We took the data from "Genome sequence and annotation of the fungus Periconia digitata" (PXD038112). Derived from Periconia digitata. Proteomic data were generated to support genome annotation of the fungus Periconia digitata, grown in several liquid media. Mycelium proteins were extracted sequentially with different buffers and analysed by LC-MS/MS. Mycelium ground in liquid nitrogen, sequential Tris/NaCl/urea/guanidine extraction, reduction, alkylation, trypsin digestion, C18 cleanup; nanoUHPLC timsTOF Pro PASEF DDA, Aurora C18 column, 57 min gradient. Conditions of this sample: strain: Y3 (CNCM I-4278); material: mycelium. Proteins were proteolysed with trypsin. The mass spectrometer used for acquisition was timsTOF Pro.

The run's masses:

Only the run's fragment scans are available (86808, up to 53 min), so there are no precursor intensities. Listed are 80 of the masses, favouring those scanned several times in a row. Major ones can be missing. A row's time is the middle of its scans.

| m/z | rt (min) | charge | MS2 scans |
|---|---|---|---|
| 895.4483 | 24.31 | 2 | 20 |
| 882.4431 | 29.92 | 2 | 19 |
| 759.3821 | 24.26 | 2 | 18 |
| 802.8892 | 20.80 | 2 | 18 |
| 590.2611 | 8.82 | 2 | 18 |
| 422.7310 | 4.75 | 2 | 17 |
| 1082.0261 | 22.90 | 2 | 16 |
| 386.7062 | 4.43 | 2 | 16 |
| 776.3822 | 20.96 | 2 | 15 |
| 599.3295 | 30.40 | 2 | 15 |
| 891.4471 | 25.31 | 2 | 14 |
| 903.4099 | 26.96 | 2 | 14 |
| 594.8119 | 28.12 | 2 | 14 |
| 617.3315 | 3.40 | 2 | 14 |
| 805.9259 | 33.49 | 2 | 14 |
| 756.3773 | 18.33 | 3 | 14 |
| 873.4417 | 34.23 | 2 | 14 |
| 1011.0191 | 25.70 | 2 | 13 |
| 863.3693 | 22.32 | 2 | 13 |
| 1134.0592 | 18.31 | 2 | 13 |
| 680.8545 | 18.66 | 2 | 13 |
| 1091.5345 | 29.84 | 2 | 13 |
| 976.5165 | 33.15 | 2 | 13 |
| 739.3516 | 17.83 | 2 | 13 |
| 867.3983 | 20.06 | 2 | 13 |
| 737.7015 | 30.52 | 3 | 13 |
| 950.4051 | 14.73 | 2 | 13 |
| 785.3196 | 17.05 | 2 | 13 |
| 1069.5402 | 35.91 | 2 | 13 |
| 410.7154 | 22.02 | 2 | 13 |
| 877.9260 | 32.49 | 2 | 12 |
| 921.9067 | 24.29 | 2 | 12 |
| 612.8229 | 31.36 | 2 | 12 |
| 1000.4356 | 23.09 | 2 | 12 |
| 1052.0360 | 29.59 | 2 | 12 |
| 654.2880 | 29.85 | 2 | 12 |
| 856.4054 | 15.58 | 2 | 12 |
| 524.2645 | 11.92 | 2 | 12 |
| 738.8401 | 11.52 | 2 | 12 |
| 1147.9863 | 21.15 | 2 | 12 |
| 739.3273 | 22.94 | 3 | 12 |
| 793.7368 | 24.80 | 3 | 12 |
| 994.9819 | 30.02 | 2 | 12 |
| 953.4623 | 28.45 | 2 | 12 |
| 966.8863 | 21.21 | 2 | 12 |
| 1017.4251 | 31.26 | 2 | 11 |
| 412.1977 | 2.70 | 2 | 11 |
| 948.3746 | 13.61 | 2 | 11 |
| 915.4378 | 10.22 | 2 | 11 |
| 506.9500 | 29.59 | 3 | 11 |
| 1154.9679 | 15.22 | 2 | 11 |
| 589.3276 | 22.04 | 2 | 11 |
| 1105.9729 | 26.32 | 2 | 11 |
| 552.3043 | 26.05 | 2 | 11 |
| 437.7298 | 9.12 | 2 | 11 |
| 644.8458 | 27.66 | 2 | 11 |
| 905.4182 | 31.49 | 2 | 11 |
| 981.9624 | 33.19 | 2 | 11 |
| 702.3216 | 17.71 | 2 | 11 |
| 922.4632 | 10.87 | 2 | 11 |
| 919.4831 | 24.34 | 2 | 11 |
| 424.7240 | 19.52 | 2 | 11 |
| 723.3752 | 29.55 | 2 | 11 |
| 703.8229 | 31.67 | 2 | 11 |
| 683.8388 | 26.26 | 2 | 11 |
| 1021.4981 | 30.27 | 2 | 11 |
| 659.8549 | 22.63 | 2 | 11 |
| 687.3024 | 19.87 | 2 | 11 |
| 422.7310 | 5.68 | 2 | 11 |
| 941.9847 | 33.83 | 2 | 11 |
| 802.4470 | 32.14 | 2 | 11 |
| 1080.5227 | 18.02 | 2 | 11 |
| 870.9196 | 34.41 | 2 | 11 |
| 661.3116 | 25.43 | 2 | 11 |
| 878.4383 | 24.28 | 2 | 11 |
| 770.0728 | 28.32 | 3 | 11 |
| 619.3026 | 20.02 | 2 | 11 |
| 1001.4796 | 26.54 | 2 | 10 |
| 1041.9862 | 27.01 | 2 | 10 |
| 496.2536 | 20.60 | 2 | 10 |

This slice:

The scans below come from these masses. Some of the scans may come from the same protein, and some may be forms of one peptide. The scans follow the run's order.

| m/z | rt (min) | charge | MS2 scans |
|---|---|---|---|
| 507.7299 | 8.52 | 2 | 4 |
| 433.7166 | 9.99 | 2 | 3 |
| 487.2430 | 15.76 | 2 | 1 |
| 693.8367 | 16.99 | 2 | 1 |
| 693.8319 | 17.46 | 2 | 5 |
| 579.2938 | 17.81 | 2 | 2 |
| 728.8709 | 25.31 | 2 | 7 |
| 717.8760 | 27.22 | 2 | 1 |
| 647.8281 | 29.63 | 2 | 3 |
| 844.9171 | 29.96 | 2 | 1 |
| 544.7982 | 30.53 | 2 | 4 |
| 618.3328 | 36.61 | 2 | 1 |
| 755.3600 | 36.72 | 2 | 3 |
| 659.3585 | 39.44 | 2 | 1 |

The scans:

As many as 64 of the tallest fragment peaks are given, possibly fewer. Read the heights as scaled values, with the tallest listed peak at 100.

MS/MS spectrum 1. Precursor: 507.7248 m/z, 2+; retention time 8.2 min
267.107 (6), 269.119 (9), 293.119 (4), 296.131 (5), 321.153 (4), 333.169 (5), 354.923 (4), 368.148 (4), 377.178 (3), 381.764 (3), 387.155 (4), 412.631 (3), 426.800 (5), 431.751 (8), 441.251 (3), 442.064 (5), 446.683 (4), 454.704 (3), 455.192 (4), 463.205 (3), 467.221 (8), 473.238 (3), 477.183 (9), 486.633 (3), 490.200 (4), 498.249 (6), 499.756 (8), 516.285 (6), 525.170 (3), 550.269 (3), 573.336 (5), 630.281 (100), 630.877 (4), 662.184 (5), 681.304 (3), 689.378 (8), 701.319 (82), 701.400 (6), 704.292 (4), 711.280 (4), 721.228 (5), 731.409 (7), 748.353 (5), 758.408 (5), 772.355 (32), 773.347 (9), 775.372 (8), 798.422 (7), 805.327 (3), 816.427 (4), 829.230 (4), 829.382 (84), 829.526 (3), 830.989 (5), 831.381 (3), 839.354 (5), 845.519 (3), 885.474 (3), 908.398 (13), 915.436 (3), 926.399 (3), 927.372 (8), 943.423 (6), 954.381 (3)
What it could be: {"ANGAAYYER": "90%"}
Assigned peaks: [(296.13, "b4-H2O"), (368.15, "b5-NH3"), (463.21, "y8-H2O^2"), (467.22, "y3"), (630.28, "y4"), (701.32, "y5"), (772.36, "y6"), (829.38, "y7"), (926.40, "y8-NH3"), (943.42, "y8")]

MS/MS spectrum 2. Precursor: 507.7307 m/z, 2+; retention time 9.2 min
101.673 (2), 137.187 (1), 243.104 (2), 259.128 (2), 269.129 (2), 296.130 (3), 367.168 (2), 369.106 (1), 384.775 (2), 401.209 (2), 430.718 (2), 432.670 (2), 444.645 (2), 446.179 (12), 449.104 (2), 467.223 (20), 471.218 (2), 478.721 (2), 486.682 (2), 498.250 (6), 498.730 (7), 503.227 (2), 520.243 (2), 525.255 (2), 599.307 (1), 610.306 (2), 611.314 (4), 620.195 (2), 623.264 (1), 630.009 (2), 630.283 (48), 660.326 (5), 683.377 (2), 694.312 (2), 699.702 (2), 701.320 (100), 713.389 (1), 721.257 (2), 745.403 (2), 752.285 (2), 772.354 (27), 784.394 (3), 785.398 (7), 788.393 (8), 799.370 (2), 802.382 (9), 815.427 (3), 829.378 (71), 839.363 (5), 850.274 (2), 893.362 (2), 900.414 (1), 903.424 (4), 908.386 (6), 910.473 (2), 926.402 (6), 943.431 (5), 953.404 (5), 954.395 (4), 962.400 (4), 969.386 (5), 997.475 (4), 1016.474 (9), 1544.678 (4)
Same precursor as scan 1. Shared peaks include scan 1's y3, y4, y5, y6, y7 and y8.
What it could be: {"ANGAAYYER": "99%"}
Assigned peaks: [(243.10, "b3"), (296.13, "b4-H2O"), (367.17, "b5-H2O"), (467.22, "y3"), (498.73, "precursor-H2O^2"), (630.28, "y4"), (701.32, "y5"), (772.35, "y6"), (829.38, "y7"), (926.40, "y8-NH3"), (943.43, "y8")]

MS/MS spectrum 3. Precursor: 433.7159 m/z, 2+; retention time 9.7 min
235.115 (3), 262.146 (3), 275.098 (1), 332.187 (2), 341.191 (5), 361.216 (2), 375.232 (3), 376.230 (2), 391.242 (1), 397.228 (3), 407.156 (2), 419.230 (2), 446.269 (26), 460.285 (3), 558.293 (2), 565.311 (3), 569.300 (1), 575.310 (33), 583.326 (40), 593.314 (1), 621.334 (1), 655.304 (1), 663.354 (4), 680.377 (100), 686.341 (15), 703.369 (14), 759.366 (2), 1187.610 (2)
What it could be: {"YQDVVSR": "99%"}
Assigned peaks: [(262.15, "y2"), (275.10, "b2-NH3"), (361.22, "y3"), (407.16, "b3"), (460.29, "y4"), (575.31, "y5"), (686.34, "y6-NH3"), (703.37, "y6")]

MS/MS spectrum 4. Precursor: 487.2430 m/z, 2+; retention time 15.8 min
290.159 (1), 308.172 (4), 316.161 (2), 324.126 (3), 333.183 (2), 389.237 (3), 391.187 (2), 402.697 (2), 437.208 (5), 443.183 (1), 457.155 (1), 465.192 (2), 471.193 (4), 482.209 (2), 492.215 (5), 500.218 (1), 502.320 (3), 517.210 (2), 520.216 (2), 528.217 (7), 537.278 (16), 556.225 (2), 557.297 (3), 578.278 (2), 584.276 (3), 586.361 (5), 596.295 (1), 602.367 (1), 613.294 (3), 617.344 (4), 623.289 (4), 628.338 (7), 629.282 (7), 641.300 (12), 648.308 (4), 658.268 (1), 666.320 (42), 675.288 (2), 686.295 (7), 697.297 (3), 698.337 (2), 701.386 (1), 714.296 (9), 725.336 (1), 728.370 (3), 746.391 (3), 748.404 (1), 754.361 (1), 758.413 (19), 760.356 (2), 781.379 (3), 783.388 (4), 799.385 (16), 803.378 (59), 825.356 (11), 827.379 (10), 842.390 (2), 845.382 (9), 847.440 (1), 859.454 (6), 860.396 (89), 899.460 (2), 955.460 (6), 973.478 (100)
What it could be: {"LGHEFGWK": "99%"}
Assigned peaks: [(290.16, "b3-H2O"), (308.17, "b3"), (316.16, "y2-NH3"), (324.13, "GHE internal"), (437.21, "b4"), (471.19, "GHEF internal"), (520.22, "EFGW internal"), (537.28, "y4"), (584.28, "b5"), (623.29, "b6-H2O"), (641.30, "b6"), (648.31, "y5-H2O"), (666.32, "y5"), (799.39, "a7"), (803.38, "y6"), (827.38, "b7"), (842.39, "y7-H2O"), (860.40, "y7"), (973.48, "precursor")]

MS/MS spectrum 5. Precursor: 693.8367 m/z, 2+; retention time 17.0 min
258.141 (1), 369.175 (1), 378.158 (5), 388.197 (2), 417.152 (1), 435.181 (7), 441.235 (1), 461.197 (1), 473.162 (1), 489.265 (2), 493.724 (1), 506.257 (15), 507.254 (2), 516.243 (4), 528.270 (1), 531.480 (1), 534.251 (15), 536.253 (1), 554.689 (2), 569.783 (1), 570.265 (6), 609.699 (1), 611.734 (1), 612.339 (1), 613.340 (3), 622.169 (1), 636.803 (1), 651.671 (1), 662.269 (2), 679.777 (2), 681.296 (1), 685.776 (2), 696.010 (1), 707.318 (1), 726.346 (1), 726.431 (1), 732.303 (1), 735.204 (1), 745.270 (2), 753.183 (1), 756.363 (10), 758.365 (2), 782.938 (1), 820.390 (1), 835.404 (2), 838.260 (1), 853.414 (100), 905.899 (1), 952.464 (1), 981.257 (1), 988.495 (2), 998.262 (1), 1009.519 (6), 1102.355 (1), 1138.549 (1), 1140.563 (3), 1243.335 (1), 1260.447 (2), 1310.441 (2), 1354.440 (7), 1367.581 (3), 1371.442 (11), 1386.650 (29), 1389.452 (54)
What it could be: {"TFEGVPPPYDHK": "99%"}
Assigned peaks: [(435.18, "b4"), (506.26, "a5"), (516.24, "b5-H2O"), (534.25, "b5"), (569.78, "y10^2"), (756.36, "y6"), (835.40, "y7-H2O"), (853.41, "y7"), (988.50, "b9"), (1009.52, "y9"), (1138.55, "y10")]

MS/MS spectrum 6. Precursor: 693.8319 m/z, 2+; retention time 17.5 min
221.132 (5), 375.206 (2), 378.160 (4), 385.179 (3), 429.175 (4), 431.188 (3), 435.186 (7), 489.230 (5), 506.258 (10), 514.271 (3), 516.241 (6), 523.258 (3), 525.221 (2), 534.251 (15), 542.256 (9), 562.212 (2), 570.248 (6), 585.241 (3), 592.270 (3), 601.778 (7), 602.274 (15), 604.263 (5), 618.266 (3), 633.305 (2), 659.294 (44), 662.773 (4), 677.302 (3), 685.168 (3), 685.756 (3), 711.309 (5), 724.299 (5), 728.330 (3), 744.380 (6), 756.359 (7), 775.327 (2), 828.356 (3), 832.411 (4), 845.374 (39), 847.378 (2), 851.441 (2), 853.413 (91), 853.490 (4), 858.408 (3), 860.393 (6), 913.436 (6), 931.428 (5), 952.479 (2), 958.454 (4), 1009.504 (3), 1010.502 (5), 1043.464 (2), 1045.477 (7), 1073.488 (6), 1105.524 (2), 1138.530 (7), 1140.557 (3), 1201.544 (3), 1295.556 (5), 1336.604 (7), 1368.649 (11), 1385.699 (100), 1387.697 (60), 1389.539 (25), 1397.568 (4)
The same precursor as scan 5 and at about the same time. Recurring here: scan 5's b4, b5, y6, y7, y9 and y10.
What it could be: {"TFEGVPPPYDHK": "90%"}
Assigned peaks: [(378.16, "b3"), (435.19, "b4"), (506.26, "a5"), (516.24, "b5-H2O"), (534.25, "b5"), (570.25, "PPPYD internal"), (756.36, "y6"), (853.41, "y7"), (952.48, "y8"), (1009.50, "y9"), (1138.53, "y10")]

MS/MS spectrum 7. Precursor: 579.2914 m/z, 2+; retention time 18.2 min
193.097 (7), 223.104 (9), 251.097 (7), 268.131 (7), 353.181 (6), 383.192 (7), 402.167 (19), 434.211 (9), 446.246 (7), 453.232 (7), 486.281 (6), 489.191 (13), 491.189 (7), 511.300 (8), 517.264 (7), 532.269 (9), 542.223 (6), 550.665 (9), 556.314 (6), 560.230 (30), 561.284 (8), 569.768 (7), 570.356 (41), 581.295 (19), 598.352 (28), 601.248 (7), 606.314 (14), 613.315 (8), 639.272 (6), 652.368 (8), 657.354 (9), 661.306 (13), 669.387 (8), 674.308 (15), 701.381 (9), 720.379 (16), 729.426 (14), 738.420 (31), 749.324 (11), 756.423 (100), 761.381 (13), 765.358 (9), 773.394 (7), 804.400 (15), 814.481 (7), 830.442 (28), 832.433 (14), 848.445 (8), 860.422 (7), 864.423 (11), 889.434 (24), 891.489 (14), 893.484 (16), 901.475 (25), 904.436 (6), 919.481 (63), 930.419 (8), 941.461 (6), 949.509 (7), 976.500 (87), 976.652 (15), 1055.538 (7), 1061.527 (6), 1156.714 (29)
What it could be: {"VKEQLASYGY": "99%"}
Assigned peaks: [(402.17, "y3"), (489.19, "y4"), (542.22, "y5-H2O"), (560.23, "y5"), (570.36, "a5"), (598.35, "b5"), (652.37, "b6-NH3"), (669.39, "b6"), (756.42, "b7"), (891.49, "a8"), (901.48, "b8-H2O"), (919.48, "b8"), (930.42, "y8"), (976.50, "b9")]

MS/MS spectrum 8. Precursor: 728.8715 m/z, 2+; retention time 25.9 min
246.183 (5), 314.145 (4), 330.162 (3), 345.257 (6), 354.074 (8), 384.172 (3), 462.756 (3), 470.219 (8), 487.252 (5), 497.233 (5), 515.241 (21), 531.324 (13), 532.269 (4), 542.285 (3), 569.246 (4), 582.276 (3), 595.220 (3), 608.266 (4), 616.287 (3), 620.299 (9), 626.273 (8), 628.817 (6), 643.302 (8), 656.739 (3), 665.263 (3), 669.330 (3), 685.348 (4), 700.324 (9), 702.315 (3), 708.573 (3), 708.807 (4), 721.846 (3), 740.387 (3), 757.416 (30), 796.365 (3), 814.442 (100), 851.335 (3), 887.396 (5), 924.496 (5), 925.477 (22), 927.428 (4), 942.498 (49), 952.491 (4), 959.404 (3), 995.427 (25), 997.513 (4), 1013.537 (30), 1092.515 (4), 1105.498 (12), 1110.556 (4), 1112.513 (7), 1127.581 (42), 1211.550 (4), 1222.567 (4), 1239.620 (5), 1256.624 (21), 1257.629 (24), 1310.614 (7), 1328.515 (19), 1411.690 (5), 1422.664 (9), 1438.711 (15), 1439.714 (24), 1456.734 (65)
What it could be: {"SIENAQGPEWVVK": "99%"}
Assigned peaks: [(246.18, "y2"), (314.15, "NAQ internal"), (330.16, "b3"), (462.76, "y8-H2O^2"), (487.25, "a5"), (497.23, "b5-H2O"), (515.24, "b5"), (531.32, "y4"), (620.30, "y11-NH3^2"), (626.27, "b6-NH3"), (628.82, "y11^2"), (643.30, "b6"), (685.35, "y12^2"), (700.32, "b7"), (740.39, "y6-NH3"), (757.42, "y6"), (814.44, "y7"), (924.50, "y8-H2O"), (925.48, "y8-NH3"), (942.50, "y8"), (1013.54, "y9"), (1110.56, "y10-NH3"), (1112.51, "b10"), (1127.58, "y10"), (1211.55, "b11"), (1239.62, "y11-NH3"), (1256.62, "y11"), (1257.63, "y11 13C"), (1310.61, "b12"), (1456.73, "precursor")]

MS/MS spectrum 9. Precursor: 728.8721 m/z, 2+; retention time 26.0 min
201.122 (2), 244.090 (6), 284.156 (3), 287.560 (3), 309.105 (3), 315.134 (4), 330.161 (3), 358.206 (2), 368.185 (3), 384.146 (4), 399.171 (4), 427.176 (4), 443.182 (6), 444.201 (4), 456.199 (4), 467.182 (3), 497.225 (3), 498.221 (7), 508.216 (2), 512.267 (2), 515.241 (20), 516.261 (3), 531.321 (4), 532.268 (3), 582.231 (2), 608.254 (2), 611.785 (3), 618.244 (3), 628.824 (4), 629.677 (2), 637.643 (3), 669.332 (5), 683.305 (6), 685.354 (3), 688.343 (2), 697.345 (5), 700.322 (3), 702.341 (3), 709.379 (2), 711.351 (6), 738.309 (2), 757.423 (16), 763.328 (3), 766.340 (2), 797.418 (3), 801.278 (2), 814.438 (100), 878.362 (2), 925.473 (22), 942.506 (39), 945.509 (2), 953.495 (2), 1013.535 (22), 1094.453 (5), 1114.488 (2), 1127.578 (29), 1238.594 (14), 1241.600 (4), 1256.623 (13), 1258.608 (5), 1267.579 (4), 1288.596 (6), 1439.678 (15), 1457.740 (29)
The same precursor as scan 8 and at about the same time. The peaks in common include that scan's y6, y7, y8, y9, y10, y11, y11^2 and y12^2.
What it could be: {"SIENAQGPEWVVK": "99%"}
Assigned peaks: [(201.12, "b2"), (244.09, "EN internal"), (330.16, "b3"), (427.18, "b4-NH3"), (443.18, "ENAQ internal"), (444.20, "b4"), (497.23, "b5-H2O"), (498.22, "b5-NH3"), (515.24, "b5"), (531.32, "y4"), (628.82, "y11^2"), (683.31, "b7-NH3"), (685.35, "y12^2"), (700.32, "b7"), (757.42, "y6"), (797.42, "y7-NH3"), (814.44, "y7"), (925.47, "y8-NH3"), (942.51, "y8"), (1013.54, "y9"), (1127.58, "y10"), (1238.59, "y11-H2O"), (1256.62, "y11")]

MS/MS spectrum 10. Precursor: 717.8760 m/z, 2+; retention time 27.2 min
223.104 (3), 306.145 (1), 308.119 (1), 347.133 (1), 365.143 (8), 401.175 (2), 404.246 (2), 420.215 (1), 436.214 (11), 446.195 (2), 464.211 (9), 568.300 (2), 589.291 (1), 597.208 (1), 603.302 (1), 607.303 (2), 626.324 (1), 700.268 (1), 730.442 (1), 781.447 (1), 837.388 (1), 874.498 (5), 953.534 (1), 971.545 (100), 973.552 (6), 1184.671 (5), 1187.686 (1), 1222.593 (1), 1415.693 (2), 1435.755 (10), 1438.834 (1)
What it could be: {"SYGGVPGSAAALGLSK": "90%"}
Assigned peaks: [(223.10, "a2"), (308.12, "b3"), (347.13, "b4-H2O"), (365.14, "b4"), (404.25, "y4"), (436.21, "a5"), (446.20, "b5-H2O"), (464.21, "b5"), (730.44, "y8"), (874.50, "y10"), (953.53, "y11-H2O"), (971.55, "y11"), (1184.67, "y14")]

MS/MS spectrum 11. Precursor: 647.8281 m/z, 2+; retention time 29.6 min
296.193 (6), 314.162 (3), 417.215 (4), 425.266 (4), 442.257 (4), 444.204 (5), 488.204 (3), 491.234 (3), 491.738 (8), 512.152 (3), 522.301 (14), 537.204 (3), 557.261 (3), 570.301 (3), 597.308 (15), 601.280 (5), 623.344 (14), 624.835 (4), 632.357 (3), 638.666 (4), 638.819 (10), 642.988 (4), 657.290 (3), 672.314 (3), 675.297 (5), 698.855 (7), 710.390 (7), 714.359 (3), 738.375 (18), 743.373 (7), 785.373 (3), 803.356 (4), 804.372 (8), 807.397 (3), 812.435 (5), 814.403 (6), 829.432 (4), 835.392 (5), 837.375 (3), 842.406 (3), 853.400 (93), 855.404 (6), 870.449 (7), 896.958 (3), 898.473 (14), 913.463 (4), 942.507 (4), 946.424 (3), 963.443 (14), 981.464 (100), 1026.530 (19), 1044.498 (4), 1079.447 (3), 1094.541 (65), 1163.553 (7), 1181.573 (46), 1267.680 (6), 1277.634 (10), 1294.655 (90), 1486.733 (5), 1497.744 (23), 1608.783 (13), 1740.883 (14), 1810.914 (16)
What it could be: {"ISIQDDTSFIR": "99%"}
Assigned peaks: [(296.19, "b3-H2O"), (444.20, "SIQD internal"), (491.23, "y8^2"), (522.30, "y4"), (623.34, "y5"), (672.31, "b6"), (738.38, "y6"), (835.39, "y7-H2O"), (853.40, "y7"), (963.44, "y8-H2O"), (981.46, "y8"), (1094.54, "y9"), (1163.55, "y10-H2O"), (1181.57, "y10"), (1294.66, "precursor")]
Probably mixed in: MALETEQIGASTLGDLHR (3+), giving y5 597.31, b6 675.30, y6 710.39, b7 803.36, y8 898.47, y10 1026.53, b10 1044.50, y17 1810.91

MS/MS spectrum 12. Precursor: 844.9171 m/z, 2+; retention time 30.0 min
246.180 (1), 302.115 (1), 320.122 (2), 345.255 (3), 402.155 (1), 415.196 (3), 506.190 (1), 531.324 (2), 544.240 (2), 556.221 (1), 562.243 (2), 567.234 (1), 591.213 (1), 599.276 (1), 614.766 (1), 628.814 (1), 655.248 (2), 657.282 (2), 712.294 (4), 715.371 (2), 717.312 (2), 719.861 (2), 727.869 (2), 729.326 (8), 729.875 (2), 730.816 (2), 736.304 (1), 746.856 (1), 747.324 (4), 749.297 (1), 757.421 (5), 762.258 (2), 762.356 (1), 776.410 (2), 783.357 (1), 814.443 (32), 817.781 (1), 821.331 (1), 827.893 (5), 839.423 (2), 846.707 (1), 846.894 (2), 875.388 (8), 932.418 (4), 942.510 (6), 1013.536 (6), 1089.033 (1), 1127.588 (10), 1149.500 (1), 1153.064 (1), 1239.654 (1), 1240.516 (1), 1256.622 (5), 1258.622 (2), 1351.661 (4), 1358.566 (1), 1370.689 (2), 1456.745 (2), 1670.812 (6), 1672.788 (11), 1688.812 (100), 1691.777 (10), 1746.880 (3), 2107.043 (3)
Relative to scan 9, this peptide measures about 232.09 Da heavier. Shared peaks include scan 9's y4, y6, y7, y8, y9, y10, y11 and y11^2. Shifted by that mass: that scan's b3 to 562.24 (b5 here), b5 to 747.32 (b7 here), b7 to 932.42 (b9 here).
What it could be: {"TMSIENAQGPEWVVK": "99%"}
Assigned peaks: [(246.18, "y2"), (302.12, "b3-H2O"), (320.12, "b3"), (345.26, "y3"), (415.20, "b4-H2O"), (531.32, "y4"), (544.24, "b5-H2O"), (562.24, "b5"), (628.81, "y11^2"), (719.86, "y13-H2O^2"), (729.33, "b7-H2O"), (747.32, "b7"), (757.42, "y6"), (814.44, "y7"), (875.39, "b8"), (932.42, "b9"), (942.51, "y8"), (1013.54, "y9"), (1127.59, "y10"), (1256.62, "y11"), (1456.75, "y13")]

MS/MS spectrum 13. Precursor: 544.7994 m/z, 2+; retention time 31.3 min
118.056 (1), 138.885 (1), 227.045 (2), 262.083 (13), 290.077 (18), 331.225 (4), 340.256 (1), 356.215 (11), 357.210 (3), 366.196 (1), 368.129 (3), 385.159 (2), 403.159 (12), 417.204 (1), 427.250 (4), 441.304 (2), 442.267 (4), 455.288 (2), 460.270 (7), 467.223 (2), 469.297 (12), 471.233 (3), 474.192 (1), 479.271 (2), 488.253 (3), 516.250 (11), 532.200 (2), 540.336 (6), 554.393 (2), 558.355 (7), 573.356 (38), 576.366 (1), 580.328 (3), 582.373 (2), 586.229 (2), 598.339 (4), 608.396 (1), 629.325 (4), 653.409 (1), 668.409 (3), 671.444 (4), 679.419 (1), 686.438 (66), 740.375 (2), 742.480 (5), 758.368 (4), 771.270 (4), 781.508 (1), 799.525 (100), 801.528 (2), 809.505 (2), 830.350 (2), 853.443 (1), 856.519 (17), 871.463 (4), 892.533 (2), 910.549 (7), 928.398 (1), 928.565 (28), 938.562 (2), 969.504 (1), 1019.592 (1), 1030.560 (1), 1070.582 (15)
What it could be: {"C(+57.02)EIILELAK": "99%"}
Assigned peaks: [(262.08, "a2"), (290.08, "b2"), (331.23, "y3"), (340.26, "IIL internal"), (356.22, "EII internal"), (403.16, "b3"), (427.25, "LELA internal"), (442.27, "y4-H2O"), (460.27, "y4"), (469.30, "EIIL internal"), (516.25, "b4"), (573.36, "y5"), (629.33, "b5"), (686.44, "y6"), (758.37, "b6"), (781.51, "y7-H2O"), (799.53, "y7"), (853.44, "b7-H2O"), (871.46, "b7"), (910.55, "y8-H2O"), (928.57, "y8")]

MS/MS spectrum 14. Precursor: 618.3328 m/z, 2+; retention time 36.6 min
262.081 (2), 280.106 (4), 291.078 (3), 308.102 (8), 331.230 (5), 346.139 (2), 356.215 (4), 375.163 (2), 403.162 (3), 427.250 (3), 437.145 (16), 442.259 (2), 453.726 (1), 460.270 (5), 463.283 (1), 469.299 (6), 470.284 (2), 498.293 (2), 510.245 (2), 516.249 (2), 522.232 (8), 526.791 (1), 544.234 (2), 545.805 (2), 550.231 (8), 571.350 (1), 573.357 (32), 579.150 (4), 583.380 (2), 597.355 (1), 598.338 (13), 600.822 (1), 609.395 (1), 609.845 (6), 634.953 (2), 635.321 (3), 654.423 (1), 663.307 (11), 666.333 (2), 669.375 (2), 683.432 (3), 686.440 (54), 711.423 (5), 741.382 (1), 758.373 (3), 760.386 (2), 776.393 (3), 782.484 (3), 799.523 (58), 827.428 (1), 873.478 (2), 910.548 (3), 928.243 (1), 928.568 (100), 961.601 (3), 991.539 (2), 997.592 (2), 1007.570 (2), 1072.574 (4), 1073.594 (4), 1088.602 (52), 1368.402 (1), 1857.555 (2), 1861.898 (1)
Relative to scan 13, this peptide measures about 147.07 Da heavier. The peaks in common include scan 13's y3, y4, y5, y6, y7 and y8. Shifted by that mass: that scan's b2 to 437.15 (b3 here), b3 to 550.23 (b4 here), b4 to 663.31 (b5 here), b5 to 776.39 (b6 here).
What it could be: {"FC(+57.02)EIILELAK": "99%"}
Assigned peaks: [(280.11, "a2"), (308.10, "b2"), (331.23, "y3"), (356.22, "EII internal"), (403.16, "C(+57.02)EI internal"), (427.25, "LELA internal"), (437.15, "b3"), (442.26, "y4-H2O"), (460.27, "y4"), (469.30, "EIIL internal"), (522.23, "a4"), (550.23, "b4"), (573.36, "y5"), (635.32, "a5"), (663.31, "b5"), (686.44, "y6"), (758.37, "b6-H2O"), (776.39, "b6"), (782.48, "y7-NH3"), (799.52, "y7"), (910.55, "y8-H2O"), (928.57, "y8"), (1088.60, "y9")]

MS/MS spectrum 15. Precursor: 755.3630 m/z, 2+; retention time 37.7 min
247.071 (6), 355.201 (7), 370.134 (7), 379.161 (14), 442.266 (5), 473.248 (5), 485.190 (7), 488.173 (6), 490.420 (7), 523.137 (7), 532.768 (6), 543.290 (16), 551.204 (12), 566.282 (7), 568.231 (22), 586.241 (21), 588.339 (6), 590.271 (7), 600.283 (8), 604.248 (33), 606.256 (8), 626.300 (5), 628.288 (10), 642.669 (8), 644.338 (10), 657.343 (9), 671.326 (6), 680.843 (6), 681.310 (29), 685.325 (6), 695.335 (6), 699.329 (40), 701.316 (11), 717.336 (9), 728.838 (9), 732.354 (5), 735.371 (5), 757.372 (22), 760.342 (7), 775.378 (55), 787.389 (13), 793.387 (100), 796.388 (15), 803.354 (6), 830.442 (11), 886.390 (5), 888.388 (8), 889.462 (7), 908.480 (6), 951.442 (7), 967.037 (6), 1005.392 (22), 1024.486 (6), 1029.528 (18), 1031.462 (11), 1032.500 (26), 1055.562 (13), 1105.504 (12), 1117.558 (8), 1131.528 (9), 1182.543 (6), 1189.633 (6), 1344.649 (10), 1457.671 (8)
What it could be: {"TANDTTIPAFVQTM": "85%"}
Assigned peaks: [(379.16, "y3"), (485.19, "b5-H2O"), (543.29, "PAFVQ internal"), (586.24, "b6-H2O"), (604.25, "b6"), (644.34, "PAFVQT internal"), (699.33, "b7-H2O"), (717.34, "b7"), (775.38, "y7-H2O"), (793.39, "y7"), (796.39, "b8-H2O"), (1032.50, "b10")]

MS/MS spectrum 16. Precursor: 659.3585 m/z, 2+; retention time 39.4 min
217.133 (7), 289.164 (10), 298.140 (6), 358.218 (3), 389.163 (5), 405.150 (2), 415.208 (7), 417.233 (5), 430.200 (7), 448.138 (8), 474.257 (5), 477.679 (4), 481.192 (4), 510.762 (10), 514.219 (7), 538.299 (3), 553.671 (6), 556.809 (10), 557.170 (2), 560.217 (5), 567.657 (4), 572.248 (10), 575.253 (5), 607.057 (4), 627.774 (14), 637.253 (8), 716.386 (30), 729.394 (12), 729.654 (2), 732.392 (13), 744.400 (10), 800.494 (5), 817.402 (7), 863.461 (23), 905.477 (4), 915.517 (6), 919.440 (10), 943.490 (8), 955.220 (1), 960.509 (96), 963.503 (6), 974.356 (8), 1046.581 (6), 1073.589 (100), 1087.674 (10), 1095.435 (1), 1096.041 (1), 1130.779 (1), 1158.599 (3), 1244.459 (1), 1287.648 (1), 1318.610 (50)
What it could be: {"MILPFLELEGR": "75%"}
Assigned peaks: [(217.13, "a2"), (358.22, "b3"), (474.26, "y4"), (716.39, "y6"), (863.46, "y7"), (943.49, "y8-NH3"), (960.51, "y8"), (1073.59, "y9")]

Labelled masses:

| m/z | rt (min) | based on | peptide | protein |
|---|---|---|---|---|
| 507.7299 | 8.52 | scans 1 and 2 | ANGAAYYER | 60S ribosomal protein L13a (A0A9W4XQ08) |
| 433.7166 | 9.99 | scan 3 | YQDVVSR | 60S ribosomal protein L13a (A0A9W4XQ08) |
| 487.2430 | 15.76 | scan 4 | LGHEFGWK | 60S ribosomal protein L13a (A0A9W4XQ08) |
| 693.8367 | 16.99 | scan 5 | TFEGVPPPYDHK | 60S ribosomal protein L13a (A0A9W4XQ08) |
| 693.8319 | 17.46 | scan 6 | TFEGVPPPYDHK | 60S ribosomal protein L13a (A0A9W4XQ08) |
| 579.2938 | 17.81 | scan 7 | VKEQLASYGY | 60S ribosomal protein L13a (A0A9W4XQ08) |
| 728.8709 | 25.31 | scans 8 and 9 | SIENAQGPEWVVK | AB hydrolase-1 domain-containing protein (A0A9W4XQY7) |
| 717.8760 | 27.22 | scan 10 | SYGGVPGSAAALGLSK | AB hydrolase-1 domain-containing protein (A0A9W4XQY7) |
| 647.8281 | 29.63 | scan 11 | ISIQDDTSFIR | AB hydrolase-1 domain-containing protein (A0A9W4XQY7) |
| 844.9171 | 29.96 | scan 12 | TMSIENAQGPEWVVK | AB hydrolase-1 domain-containing protein (A0A9W4XQY7) |
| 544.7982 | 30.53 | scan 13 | C(+57.02)EIILELAK | AB hydrolase-1 domain-containing protein (A0A9W4XQY7) |
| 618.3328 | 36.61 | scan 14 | FC(+57.02)EIILELAK | AB hydrolase-1 domain-containing protein (A0A9W4XQY7) |
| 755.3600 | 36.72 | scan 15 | TANDTTIPAFVQTM | AB hydrolase-1 domain-containing protein (A0A9W4XQY7) |
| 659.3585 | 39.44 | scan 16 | MILPFLELEGR (uncertain) | AB hydrolase-1 domain-containing protein (A0A9W4XQY7), if the peptide is right |

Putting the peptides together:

- Scans 1, 2, 3, 4, 5, 6 and 7: 5 peptides of 60S ribosomal protein L13a (PDIGIT_LOCUS6238, A0A9W4XQ08). These scans cover residues 158-169, 195-209, 216-224 and 245-254 of its 254 residues.
- Scans 8, 9, 10, 11, 12, 13, 14 and 15: 7 peptides of AB hydrolase-1 domain-containing protein (PDIGIT_LOCUS2504, A0A9W4XQY7). These scans cover residues 49-59, 80-95, 203-229 and 245-254 of its 260 residues. Scan 16 may belong here too.